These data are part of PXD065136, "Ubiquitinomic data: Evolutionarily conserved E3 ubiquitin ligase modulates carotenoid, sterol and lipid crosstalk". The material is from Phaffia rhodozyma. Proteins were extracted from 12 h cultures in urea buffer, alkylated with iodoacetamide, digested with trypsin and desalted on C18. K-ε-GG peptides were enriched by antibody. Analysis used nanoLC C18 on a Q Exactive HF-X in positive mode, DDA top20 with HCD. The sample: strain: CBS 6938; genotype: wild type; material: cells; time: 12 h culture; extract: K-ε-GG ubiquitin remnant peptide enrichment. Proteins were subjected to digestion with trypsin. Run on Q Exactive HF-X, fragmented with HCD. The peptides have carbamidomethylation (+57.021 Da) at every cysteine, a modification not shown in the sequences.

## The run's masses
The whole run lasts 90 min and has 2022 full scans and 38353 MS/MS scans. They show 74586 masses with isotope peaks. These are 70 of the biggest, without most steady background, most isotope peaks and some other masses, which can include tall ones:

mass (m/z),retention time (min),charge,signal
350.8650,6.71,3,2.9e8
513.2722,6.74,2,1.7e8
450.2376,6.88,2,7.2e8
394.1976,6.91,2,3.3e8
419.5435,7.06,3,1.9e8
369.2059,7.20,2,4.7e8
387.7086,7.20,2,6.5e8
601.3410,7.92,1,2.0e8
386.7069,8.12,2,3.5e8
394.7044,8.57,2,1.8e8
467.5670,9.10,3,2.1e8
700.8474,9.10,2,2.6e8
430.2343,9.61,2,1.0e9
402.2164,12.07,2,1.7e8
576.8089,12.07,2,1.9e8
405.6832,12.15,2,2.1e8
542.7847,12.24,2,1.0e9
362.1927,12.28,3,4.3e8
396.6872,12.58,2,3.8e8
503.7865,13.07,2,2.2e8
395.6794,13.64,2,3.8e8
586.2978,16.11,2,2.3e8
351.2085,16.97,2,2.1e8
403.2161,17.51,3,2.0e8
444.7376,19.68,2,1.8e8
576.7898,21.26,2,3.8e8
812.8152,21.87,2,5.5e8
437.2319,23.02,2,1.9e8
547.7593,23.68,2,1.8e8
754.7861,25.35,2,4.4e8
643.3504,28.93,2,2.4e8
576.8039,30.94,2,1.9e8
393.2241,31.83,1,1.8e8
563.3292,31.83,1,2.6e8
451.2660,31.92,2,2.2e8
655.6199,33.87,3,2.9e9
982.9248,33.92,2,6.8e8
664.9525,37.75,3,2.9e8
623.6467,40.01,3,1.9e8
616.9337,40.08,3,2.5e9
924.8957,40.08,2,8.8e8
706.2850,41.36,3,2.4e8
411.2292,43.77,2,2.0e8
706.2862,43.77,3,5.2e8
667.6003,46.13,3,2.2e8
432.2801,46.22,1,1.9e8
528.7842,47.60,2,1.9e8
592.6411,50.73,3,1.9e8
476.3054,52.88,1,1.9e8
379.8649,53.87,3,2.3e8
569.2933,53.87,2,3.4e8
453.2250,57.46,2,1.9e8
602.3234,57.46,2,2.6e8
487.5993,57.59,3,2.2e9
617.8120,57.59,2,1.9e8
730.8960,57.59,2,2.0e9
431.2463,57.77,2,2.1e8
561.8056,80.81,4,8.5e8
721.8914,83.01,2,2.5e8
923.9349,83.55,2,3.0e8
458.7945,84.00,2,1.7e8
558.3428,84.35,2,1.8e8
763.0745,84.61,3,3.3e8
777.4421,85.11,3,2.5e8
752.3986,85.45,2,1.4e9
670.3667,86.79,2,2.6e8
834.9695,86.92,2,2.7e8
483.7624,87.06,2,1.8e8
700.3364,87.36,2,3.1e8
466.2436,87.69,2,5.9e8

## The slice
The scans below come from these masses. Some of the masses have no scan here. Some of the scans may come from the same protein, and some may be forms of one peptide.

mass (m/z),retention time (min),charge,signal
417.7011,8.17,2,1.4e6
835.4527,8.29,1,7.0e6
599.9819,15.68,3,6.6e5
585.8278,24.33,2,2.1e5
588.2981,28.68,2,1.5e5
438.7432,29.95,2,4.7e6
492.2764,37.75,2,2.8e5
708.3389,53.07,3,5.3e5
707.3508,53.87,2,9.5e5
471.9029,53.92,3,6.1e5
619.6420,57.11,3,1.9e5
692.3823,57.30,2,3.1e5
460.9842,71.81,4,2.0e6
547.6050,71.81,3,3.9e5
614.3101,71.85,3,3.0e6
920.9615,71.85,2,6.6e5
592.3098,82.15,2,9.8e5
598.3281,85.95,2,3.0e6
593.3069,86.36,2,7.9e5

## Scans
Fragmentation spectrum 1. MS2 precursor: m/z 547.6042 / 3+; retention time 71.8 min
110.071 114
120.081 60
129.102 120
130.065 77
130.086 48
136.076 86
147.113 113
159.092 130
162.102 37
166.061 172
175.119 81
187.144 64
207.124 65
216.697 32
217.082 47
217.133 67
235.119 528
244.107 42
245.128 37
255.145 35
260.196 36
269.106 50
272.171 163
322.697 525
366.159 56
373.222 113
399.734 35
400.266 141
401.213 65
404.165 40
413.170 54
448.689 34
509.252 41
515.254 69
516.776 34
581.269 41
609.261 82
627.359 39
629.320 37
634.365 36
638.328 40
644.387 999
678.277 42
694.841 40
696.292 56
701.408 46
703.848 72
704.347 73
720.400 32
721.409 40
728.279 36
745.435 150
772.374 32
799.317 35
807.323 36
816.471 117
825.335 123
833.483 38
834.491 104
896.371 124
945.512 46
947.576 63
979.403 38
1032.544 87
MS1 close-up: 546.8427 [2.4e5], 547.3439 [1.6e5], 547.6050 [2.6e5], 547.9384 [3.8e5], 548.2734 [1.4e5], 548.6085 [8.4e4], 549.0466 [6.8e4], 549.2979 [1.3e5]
Annotation:
m/z 175.119: y(1) +R
m/z 272.171: y(2) +P
m/z 400.266: y(3) +K
m/z 644.387: y(5) +PF
m/z 322.697: y(5)++
m/z 745.435: y(6) +T
m/z 373.222: y(6)++
m/z 816.471: y(7) +A
m/z 945.512: y(8) +E
m/z 1032.544: y(9) +S
m/z 516.776: y(9)++
m/z 638.328: y(11)++ +GW
m/z 703.848: y(12)++ +M
m/z 772.374: y(13)++ +H
m/z 515.254: y(13)+++
m/z 235.119: b(2) +PH
m/z 366.159: b(3) +M
m/z 609.261: b(5) +GW
m/z 696.292: b(6) +S
m/z 825.335: b(7) +E
m/z 413.170: b(7)++
m/z 896.371: b(8) +A
m/z 448.689: b(8)++
m/z 255.145: y(2)-NH3
m/z 627.359: y(5)-NH3
m/z 399.734: y(7)-H2O++
m/z 629.320: y(11)-H2O++
m/z 694.841: y(12)-H2O++
m/z 678.277: b(6)-H2O
m/z 807.323: b(7)-H2O
m/z 404.165: b(7)-H2O++
m/z 979.403: b(9)-H2O
m/z 207.124: a(2)
m/z 581.269: a(5)
m/z 217.082: internal SE
m/z 217.133: internal PF-CO
m/z 244.107: internal GW
m/z 245.128: internal PF
m/z 269.106: internal HM
m/z 110.071: imm(H)
m/z 120.081: imm(F)
m/z 159.092: imm(W)
m/z 704.347: y(12)++ 13C
Potential peptides:
#1 PHMGWSEATPFKPR | 0.99
From: Imidazoleglycerol phosphate synthase (A0A0F7SEN8, Phaffia rhodozyma)

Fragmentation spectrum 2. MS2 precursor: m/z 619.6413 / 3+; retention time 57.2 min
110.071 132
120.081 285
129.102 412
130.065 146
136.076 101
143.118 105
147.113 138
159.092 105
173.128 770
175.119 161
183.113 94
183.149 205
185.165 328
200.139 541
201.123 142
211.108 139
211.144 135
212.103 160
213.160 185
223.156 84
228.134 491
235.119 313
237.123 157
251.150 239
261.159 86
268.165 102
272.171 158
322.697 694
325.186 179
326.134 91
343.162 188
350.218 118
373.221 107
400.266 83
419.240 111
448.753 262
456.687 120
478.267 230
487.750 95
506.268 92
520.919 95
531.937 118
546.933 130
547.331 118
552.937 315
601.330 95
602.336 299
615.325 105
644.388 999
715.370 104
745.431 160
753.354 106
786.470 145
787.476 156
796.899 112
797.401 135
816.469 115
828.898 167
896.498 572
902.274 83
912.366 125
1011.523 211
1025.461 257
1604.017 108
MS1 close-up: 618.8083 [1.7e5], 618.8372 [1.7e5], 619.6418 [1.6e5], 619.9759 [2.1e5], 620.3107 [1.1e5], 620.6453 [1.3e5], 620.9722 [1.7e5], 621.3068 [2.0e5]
Relative to scan 1, the neutral mass is about 216.11 Da heavier. The peaks in common include that scan's y(1), y(2), y(3), y(5), y(5)++, y(6), y(6)++ and y(7).
Annotation:
m/z 175.119: y(1) +R
m/z 272.171: y(2) +P
m/z 400.266: y(3) +K
m/z 547.331: y(4) +F
m/z 644.388: y(5) +P
m/z 322.697: y(5)++
m/z 745.431: y(6) +T
m/z 373.221: y(6)++
m/z 816.469: y(7) +A
m/z 828.898: y(14)++
m/z 552.937: y(14)+++
m/z 201.123: b(2) +SI
m/z 796.899: y(14)-CH4SO++
m/z 183.113: b(2)-H2O
m/z 173.128: a(2)
m/z 110.071: imm(H)
m/z 120.081: imm(F)
m/z 159.092: imm(W)
m/z 797.401: y(14)-CH4SO++ 13C
Potential peptides:
#1 SIPHM[+15.9949]GWSEATPFKPR | 0.98
From: Imidazoleglycerol phosphate synthase (A0A0F7SEN8, Phaffia rhodozyma)

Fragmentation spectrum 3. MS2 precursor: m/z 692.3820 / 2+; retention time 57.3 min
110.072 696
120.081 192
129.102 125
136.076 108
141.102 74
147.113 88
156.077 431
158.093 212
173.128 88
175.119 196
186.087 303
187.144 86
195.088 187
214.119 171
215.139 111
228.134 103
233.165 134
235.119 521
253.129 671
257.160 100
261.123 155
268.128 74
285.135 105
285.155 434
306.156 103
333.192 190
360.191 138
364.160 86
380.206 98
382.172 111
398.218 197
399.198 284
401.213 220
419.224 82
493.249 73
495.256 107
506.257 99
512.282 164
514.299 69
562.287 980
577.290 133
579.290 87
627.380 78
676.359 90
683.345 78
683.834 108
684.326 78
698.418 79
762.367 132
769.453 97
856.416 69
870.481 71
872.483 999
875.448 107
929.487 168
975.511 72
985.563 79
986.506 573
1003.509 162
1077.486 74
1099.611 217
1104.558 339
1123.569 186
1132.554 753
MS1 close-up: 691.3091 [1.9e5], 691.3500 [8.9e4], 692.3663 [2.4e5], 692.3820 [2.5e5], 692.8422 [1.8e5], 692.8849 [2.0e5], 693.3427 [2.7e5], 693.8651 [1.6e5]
Annotation:
m/z 147.113: y(1) +K
m/z 419.224: y(5)
m/z 506.257: y(6) +S
m/z 577.290: y(7) +A
m/z 676.359: y(8) +V
m/z 872.483: y(10) +PV
m/z 985.563: y(11) +I
m/z 1099.611: y(12) +N
m/z 186.087: b(2) +NA
m/z 285.155: b(3) +V
m/z 399.198: b(4) +N
m/z 512.282: b(5) +I
m/z 129.102: y(1)-H2O
m/z 401.213: y(5)-H2O
m/z 268.128: b(3)-NH3
m/z 382.172: b(4)-NH3
m/z 495.256: b(5)-NH3
m/z 158.093: a(2)
m/z 257.160: a(3)
Potential peptides:
#1 NAVNIPVVASSGAGK | 0.99
From: Imidazoleglycerol phosphate synthase (A0A0F7SEN8, Phaffia rhodozyma)

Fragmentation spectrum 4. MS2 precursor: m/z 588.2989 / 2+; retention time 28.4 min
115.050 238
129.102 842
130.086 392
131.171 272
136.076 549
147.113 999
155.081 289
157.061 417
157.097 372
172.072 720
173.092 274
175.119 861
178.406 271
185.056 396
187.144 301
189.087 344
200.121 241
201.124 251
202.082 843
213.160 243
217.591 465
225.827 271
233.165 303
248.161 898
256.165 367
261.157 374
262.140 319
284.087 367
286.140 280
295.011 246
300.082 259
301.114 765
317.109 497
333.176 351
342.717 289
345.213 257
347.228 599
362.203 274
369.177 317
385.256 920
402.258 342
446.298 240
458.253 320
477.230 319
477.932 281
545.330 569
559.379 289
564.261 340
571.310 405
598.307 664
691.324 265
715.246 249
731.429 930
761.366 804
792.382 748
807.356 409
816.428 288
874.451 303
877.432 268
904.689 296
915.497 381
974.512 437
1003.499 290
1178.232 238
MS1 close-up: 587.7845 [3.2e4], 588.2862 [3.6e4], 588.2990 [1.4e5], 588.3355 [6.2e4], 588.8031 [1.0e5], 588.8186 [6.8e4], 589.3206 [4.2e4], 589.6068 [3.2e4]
Annotation:
m/z 147.113: y(1) +K
m/z 248.161: y(2) +T
m/z 347.228: y(3) +V
m/z 446.298: y(4) +V
m/z 559.379: y(5) +L
m/z 731.429: y(7) +GD
m/z 974.512: y(9) +DQ
m/z 202.082: b(2) +SN
m/z 317.109: b(3) +D
m/z 129.102: y(1)-H2O
m/z 130.086: y(1)-NH3
m/z 185.056: b(2)-NH3
m/z 300.082: b(3)-NH3
m/z 286.140: internal GDL
m/z 301.114: internal DQG
Potential peptides:
#1 SNDQGDLVVTK | 0.99
From: Imidazoleglycerol phosphate synthase (A0A0F7SEN8, Phaffia rhodozyma)

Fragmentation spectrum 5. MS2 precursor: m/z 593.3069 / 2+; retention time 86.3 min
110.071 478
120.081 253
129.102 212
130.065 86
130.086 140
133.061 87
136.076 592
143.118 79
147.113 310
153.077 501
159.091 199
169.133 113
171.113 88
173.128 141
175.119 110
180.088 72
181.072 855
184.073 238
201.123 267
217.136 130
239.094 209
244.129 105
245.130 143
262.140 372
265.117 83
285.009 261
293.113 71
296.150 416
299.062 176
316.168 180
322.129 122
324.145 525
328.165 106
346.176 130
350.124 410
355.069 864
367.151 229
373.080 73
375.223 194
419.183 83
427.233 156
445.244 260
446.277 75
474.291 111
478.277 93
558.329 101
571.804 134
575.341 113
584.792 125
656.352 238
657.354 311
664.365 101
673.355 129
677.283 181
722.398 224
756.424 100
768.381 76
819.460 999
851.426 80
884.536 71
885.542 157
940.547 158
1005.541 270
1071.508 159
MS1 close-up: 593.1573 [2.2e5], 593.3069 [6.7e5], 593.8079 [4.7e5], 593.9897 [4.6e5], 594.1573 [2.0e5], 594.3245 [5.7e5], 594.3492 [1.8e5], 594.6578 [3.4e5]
Annotation:
m/z 147.113: y(1) +K
m/z 446.277: y(3) +WI
m/z 722.398: y(5) +FE
m/z 851.426: y(6) +E
m/z 1071.508: y(8) +GY
m/z 171.113: b(2) +LG
m/z 129.102: y(1)-H2O
m/z 130.086: y(1)-NH3
m/z 316.168: b(3)-H2O
m/z 143.118: a(2)
m/z 120.081: imm(F)
m/z 136.076: imm(Y)
m/z 159.091: imm(W)
Potential peptides:
#1 LGYEFEWIK selected as M+1 | 0.85
#2 none of these | 0.15
From: Imidazoleglycerol phosphate synthase (A0A0F7SEN8, Phaffia rhodozyma)

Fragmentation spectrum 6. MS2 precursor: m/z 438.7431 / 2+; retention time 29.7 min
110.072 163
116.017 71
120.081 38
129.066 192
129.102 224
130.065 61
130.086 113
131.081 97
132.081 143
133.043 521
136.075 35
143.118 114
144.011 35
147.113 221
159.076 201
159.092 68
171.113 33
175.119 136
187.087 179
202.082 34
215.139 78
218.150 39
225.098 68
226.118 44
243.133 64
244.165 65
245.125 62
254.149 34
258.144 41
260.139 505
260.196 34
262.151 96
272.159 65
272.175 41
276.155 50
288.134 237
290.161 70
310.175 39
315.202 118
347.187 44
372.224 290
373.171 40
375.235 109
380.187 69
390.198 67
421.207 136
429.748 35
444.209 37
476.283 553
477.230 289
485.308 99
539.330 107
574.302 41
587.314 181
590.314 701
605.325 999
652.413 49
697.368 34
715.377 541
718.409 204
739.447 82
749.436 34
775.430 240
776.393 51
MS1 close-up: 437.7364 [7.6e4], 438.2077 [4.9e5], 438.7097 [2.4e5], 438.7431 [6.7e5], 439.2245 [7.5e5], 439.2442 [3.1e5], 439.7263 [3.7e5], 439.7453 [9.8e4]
Annotation:
m/z 175.119: y(1) +R
m/z 262.151: y(2) +S
m/z 375.235: y(3) +I
m/z 476.283: y(4) +T
m/z 605.325: y(5) +E
m/z 718.409: y(6) +I
m/z 775.430: y(7) +G
m/z 159.076: b(2) +TG
m/z 272.159: b(3) +I
m/z 245.125: y(2)-NH3
m/z 587.314: y(5)-H2O
m/z 254.149: b(3)-H2O
m/z 131.081: a(2)
m/z 244.165: a(3)
Potential peptides:
#1 TGIETISR | 0.99
From: Imidazoleglycerol phosphate synthase (A0A0F7SEN8, Phaffia rhodozyma)

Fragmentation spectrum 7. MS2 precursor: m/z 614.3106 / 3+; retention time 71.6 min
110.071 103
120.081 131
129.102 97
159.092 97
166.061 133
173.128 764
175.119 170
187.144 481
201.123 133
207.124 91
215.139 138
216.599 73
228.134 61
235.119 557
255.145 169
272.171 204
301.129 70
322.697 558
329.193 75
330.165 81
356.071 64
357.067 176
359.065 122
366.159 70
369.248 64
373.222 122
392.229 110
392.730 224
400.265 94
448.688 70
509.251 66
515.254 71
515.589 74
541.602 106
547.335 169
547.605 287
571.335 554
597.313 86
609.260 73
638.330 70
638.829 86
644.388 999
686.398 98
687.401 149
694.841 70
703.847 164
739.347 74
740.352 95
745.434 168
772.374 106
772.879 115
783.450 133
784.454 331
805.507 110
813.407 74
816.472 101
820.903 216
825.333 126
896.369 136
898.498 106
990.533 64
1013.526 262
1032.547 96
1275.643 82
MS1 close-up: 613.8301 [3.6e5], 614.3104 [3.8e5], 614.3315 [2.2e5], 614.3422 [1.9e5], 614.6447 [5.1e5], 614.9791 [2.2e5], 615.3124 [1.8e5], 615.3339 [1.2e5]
Against scan 2, this peptide measures about 15.99 Da lighter. Shared peaks include scan 2's y(2), y(3), y(4), y(5), y(5)++, y(6), y(6)++ and y(7). Shifted by that mass, divided by the ion's charge: that scan's y(14)++ to 820.903, y(14)+++ to 547.605.
Annotation:
m/z 175.119: y(1) +R
m/z 272.171: y(2) +P
m/z 400.265: y(3) +K
m/z 547.335: y(4) +F
m/z 644.388: y(5) +P
m/z 322.697: y(5)++
m/z 745.434: y(6) +T
m/z 373.222: y(6)++
m/z 816.472: y(7) +A
m/z 1032.547: y(9) +SE
m/z 1275.643: y(11) +GW
m/z 638.330: y(11)++
m/z 703.847: y(12)++ +M
m/z 772.374: y(13)++ +H
m/z 515.254: y(13)+++
m/z 820.903: y(14)++ +P
m/z 547.605: y(14)+++
m/z 201.123: b(2) +SI
m/z 255.145: y(2)-NH3
m/z 694.841: y(12)-H2O++
m/z 173.128: a(2)
m/z 207.124: internal PH-CO
m/z 235.119: internal PH
m/z 366.159: internal PHM
m/z 609.260: internal PHMGW
m/z 110.071: imm(H)
m/z 120.081: imm(F)
m/z 159.092: imm(W)
m/z 515.589: y(13)+++ 13C
m/z 638.829: y(11)++ 13C
m/z 772.879: y(13)++ 13C
Potential peptides:
#1 SIPHMGWSEATPFKPR | 0.99
From: Imidazoleglycerol phosphate synthase (A0A0F7SEN8, Phaffia rhodozyma)
Looks chimeric with: TLDNPPFLGPR (2+, m/z 613.83): b(2) 215.139, y(3) 329.193, b(3) 330.165, y(6) 686.398, y(7) 783.450

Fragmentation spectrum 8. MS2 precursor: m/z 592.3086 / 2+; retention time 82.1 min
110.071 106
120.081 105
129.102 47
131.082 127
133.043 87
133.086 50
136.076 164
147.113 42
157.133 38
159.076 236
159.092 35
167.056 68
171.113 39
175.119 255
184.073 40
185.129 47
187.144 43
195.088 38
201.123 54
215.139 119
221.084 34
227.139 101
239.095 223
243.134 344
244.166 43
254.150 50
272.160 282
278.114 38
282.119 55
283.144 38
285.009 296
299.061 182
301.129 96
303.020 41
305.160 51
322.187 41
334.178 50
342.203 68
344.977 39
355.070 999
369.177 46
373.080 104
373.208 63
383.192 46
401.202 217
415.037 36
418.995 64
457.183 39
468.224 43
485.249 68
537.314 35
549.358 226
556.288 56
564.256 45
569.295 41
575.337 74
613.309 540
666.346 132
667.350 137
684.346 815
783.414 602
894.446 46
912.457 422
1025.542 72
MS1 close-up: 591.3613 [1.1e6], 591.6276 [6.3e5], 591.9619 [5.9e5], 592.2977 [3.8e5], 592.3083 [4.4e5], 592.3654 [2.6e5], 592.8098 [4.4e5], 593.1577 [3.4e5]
Annotation:
m/z 175.119: y(1) +R
m/z 322.187: y(2) +F
m/z 485.249: y(3) +Y
m/z 556.288: y(4) +A
m/z 613.309: y(5) +G
m/z 684.346: y(6) +A
m/z 783.414: y(7) +V
m/z 912.457: y(8) +E
m/z 1025.542: y(9) +L
m/z 159.076: b(2) +SA
m/z 272.160: b(3) +L
m/z 401.202: b(4) +E
m/z 305.160: y(2)-NH3
m/z 468.224: y(3)-NH3
m/z 894.446: y(8)-H2O
m/z 254.150: b(3)-H2O
m/z 383.192: b(4)-H2O
m/z 131.082: a(2)
m/z 244.166: a(3)
m/z 373.208: a(4)
m/z 157.133: internal AL-CO
m/z 171.113: internal VA
m/z 185.129: internal AL
m/z 215.139: internal LE-CO
m/z 243.134: internal LE
m/z 342.203: internal LEV
m/z 120.081: imm(F)
m/z 136.076: imm(Y)
Potential peptides:
#1 SALEVAGAYFR | 0.99
From: Imidazoleglycerol phosphate synthase (A0A0F7SEN8, Phaffia rhodozyma)

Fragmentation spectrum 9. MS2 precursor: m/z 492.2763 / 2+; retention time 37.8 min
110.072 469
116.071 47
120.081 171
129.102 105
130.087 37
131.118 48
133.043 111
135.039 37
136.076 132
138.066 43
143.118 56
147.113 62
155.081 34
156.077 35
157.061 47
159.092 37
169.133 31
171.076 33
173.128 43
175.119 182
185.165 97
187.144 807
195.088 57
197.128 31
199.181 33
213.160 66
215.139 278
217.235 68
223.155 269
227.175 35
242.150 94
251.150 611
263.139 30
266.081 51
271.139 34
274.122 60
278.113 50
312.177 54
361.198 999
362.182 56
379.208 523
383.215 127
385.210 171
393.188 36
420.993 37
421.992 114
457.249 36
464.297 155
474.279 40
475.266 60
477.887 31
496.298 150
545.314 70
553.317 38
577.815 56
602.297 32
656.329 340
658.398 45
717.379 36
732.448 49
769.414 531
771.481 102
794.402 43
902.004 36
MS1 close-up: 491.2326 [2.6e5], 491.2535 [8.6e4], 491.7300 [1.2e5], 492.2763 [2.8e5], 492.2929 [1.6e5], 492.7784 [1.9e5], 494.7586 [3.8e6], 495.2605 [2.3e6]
Annotation:
m/z 175.119: y(1) +R
m/z 312.177: y(2) +H
m/z 383.215: y(3) +A
m/z 496.298: y(4) +I
m/z 656.329: y(5) +C
m/z 769.414: y(6) +L
m/z 385.210: y(6)++
m/z 215.139: b(2) +TI
m/z 197.128: b(2)-H2O
m/z 187.144: a(2)
m/z 110.072: imm(H)
m/z 133.043: imm(C(cam))
Potential peptides:
#1 TILCIAHR | 0.99
From: Abc transporter (A0A0F7SHN7, Phaffia rhodozyma)

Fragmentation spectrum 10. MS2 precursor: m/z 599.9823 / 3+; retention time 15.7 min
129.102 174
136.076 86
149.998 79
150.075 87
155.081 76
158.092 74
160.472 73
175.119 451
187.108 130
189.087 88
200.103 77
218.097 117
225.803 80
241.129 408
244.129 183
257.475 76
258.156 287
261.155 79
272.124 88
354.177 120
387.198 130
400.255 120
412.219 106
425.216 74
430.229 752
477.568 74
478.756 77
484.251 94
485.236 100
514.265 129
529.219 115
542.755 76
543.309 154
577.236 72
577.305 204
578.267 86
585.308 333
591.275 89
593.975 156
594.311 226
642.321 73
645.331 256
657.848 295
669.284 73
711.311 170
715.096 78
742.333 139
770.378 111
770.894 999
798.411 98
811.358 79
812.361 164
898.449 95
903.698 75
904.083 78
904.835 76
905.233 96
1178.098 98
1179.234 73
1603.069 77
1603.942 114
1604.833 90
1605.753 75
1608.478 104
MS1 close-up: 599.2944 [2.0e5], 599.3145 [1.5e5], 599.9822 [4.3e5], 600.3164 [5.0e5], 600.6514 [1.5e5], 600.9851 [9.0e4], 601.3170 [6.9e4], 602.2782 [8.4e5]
Annotation:
m/z 175.119: y(1) +R
m/z 645.331: y(6)
m/z 657.848: y(12)++
m/z 770.894: y(14)++ +PE
m/z 514.265: y(14)+++
m/z 258.156: b(2) +TR
m/z 484.251: b(4) +PE
m/z 642.321: b(6) +SA
m/z 770.378: b(7) +Q
m/z 577.305: b(10)++ +LNR
m/z 158.092: y(1)-NH3
m/z 898.449: y(8)-NH3
m/z 241.129: b(2)-NH3
m/z 593.975: p-H2O+++
m/z 594.311: p-NH3+++
Potential peptides:
#1 TRPESAQLNRPGQSTR | 0.90
From: Uncharacterized protein (A0A0F7SLU5, Phaffia rhodozyma)

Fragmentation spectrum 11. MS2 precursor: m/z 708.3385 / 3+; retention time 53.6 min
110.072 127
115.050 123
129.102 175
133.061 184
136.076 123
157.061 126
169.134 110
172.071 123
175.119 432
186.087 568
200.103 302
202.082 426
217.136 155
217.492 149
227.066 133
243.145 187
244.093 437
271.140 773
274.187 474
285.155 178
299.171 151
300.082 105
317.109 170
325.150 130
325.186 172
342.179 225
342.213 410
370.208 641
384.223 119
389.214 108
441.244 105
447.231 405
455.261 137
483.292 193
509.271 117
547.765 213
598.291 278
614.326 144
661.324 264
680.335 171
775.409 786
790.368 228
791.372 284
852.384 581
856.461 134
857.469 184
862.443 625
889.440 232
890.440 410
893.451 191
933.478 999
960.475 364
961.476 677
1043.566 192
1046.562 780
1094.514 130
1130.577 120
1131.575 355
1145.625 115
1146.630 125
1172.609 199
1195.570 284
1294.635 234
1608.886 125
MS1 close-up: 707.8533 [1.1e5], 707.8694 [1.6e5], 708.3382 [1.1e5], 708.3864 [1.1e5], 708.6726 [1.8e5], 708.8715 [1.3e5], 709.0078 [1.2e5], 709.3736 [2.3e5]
Compared with scan 4, this peptide measures about 947.41 Da heavier. Recurring here: that scan's b(2) and b(3). Shifted by that mass: that scan's y(1) to 1094.514 (y(8) here), y(2) to 1195.570 (y(9) here), y(3) to 1294.635 (y(10) here).
Annotation:
m/z 175.119: y(1) +R
m/z 274.187: y(2) +V
m/z 389.214: y(3) +D
m/z 680.335: y(5) +QY
m/z 852.384: y(7) +GD
m/z 1094.514: y(8) +K[+114.0429]
m/z 547.765: y(8)++
m/z 1195.570: y(9) +T
m/z 598.291: y(9)++
m/z 1294.635: y(10) +V
m/z 202.082: b(2) +SN
m/z 317.109: b(3) +D
m/z 300.082: b(3)-NH3
m/z 136.076: imm(Y)
Potential peptides:
#1 SNDQGDLVVTK[+114.0429]GDQYDVR | 0.99
From: Imidazoleglycerol phosphate synthase (A0A0F7SEN8, Phaffia rhodozyma)
Looks chimeric with: ANVGIAVEGATDAAR (2+, m/z 707.87): b(2) 186.087, b(3) 285.155, b(4) 342.179, b(5) 455.261, y(7) 661.324, y(8) 790.368, y(9) 889.440, y(10) 960.475, y(12) 1130.577

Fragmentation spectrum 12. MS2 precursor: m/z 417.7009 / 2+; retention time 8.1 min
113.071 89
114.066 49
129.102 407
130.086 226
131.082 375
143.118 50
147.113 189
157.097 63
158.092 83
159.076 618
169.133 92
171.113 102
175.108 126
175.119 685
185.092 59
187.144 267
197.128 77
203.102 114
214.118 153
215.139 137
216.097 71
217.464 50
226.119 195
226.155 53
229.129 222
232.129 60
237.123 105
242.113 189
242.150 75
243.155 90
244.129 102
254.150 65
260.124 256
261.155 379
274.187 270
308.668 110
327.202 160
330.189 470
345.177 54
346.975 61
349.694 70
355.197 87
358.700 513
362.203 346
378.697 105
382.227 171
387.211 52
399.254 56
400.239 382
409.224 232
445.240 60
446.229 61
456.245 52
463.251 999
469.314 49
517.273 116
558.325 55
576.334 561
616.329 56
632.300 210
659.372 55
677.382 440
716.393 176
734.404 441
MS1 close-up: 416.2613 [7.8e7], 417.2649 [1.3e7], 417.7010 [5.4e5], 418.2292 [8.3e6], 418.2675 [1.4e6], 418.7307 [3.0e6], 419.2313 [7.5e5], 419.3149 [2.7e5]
Annotation:
m/z 175.119: y(1) +R
m/z 274.187: y(2) +V
m/z 517.273: y(5) +AGD
m/z 632.300: y(6) +D
m/z 203.102: b(2) +TT
m/z 158.092: y(1)-NH3
m/z 185.092: b(2)-H2O
m/z 175.108: a(2)
Potential peptides:
#1 TTDAGDVR | 0.85
#2 none of these | 0.15
From: Imidazoleglycerol phosphate synthase (A0A0F7SEN8, Phaffia rhodozyma)
Looks chimeric with: TGTLTTNK (2+, m/z 418.23): y(1) 147.113, b(2) 159.076, b(3) 260.124, y(2) 261.155, y(3) 362.203, y(4) 463.251, y(5) 576.334, y(6) 677.382, y(7) 734.404

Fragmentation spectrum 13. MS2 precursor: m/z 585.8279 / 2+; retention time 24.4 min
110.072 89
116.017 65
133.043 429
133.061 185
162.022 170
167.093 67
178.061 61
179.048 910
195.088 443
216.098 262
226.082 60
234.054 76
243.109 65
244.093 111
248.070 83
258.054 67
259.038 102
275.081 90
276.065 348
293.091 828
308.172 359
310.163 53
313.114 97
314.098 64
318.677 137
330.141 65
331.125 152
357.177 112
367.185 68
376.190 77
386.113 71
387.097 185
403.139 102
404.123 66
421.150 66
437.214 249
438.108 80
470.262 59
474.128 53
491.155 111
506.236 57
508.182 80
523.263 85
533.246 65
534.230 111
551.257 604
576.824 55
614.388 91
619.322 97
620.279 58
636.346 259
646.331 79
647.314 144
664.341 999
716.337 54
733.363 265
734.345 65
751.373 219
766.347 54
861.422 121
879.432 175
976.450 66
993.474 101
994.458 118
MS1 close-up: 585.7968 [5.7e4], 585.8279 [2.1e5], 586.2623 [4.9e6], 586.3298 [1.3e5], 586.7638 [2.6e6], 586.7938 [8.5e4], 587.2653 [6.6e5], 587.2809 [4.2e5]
Annotation:
m/z 614.388: y(6)
m/z 576.824: p-H2O++
Potential peptides:
#1 QAAGTQPVLTGK | 0.60
#2 none of these | 0.40
From: Imidazoleglycerol phosphate synthase (A0A0F7SEN8, Phaffia rhodozyma), if the peptide is right

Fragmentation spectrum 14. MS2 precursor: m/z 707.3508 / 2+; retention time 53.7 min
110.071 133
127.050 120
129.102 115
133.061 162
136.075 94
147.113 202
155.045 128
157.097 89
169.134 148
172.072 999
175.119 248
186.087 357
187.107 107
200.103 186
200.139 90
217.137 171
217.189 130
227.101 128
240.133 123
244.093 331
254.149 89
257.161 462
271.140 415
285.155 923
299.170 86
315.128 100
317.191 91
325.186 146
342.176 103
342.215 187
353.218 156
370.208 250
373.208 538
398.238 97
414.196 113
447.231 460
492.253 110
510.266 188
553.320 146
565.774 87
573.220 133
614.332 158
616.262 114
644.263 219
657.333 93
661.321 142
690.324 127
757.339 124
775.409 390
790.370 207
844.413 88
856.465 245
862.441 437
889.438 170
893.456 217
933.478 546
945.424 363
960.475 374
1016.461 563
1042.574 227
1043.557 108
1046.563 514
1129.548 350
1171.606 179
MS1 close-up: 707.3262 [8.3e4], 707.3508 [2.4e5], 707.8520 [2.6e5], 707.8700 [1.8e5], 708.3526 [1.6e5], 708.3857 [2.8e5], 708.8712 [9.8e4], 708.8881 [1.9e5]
Annotation:
m/z 147.113: y(1) +K
m/z 373.208: y(3) +PE
m/z 510.266: y(4) +H
m/z 657.333: y(5) +F
m/z 945.424: y(7) +CQ
m/z 1016.461: y(8) +A
m/z 1129.548: y(9) +L
m/z 172.072: b(2) +GN
m/z 285.155: b(3) +I
m/z 398.238: b(4) +L
m/z 129.102: y(1)-H2O
m/z 492.253: y(4)-H2O
m/z 155.045: b(2)-NH3
m/z 257.161: a(3)
m/z 573.220: internal CQFH
m/z 110.071: imm(H)
Potential peptides:
#1 GNILACQFHPEK | 0.99
From: Imidazoleglycerol phosphate synthase (A0A0F7SEN8, Phaffia rhodozyma)
Looks chimeric with: ANVGIAVEGATDAAR (2+, m/z 707.87): y(1) 175.119, b(2) 186.087, y(3) 317.191, b(4) 342.176, y(7) 661.321, y(8) 790.370, y(9) 889.438, y(10) 960.475

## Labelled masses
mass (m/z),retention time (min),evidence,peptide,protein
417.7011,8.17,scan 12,TTDAGDVR,Imidazoleglycerol phosphate synthase (A0A0F7SEN8)
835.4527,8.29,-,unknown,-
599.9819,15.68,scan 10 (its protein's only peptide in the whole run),TRPESAQLNRPGQSTR,Uncharacterized protein (A0A0F7SLU5) (rests on one peptide)
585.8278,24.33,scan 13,QAAGTQPVLTGK (uncertain),"Imidazoleglycerol phosphate synthase (A0A0F7SEN8), if the peptide is right"
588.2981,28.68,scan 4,SNDQGDLVVTK,Imidazoleglycerol phosphate synthase (A0A0F7SEN8)
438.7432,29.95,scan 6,TGIETISR,Imidazoleglycerol phosphate synthase (A0A0F7SEN8)
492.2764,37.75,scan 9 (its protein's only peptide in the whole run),TILCIAHR,Abc transporter (A0A0F7SHN7) (rests on one peptide)
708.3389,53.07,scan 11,SNDQGDLVVTK[+114.0429]GDQYDVR,Imidazoleglycerol phosphate synthase (A0A0F7SEN8)
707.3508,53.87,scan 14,GNILACQFHPEK,Imidazoleglycerol phosphate synthase (A0A0F7SEN8)
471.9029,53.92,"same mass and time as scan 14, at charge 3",GNILACQFHPEK,Imidazoleglycerol phosphate synthase (A0A0F7SEN8)
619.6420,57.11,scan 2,SIPHM[+15.9949]GWSEATPFKPR,Imidazoleglycerol phosphate synthase (A0A0F7SEN8)
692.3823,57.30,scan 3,NAVNIPVVASSGAGK,Imidazoleglycerol phosphate synthase (A0A0F7SEN8)
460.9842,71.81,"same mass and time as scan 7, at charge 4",SIPHMGWSEATPFKPR,Imidazoleglycerol phosphate synthase (A0A0F7SEN8)
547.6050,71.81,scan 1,PHMGWSEATPFKPR,Imidazoleglycerol phosphate synthase (A0A0F7SEN8)
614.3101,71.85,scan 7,SIPHMGWSEATPFKPR,Imidazoleglycerol phosphate synthase (A0A0F7SEN8)
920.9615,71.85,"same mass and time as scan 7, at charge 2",SIPHMGWSEATPFKPR,Imidazoleglycerol phosphate synthase (A0A0F7SEN8)
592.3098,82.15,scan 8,SALEVAGAYFR,Imidazoleglycerol phosphate synthase (A0A0F7SEN8)
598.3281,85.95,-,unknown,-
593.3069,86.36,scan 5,LGYEFEWIK selected as M+1,Imidazoleglycerol phosphate synthase (A0A0F7SEN8)

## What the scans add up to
- Scans 1, 2, 3, 4, 5, 6, 7, 8, 11, 12 and 14: 10 peptides of Imidazoleglycerol phosphate synthase (A0A0F7SEN8, Phaffia rhodozyma). These scans cover residues 28-36, 126-141, 195-206, 259-276, 279-286, 357-367, 402-409 and 518-532 of its 1557 residues. Scan 13 may belong here too.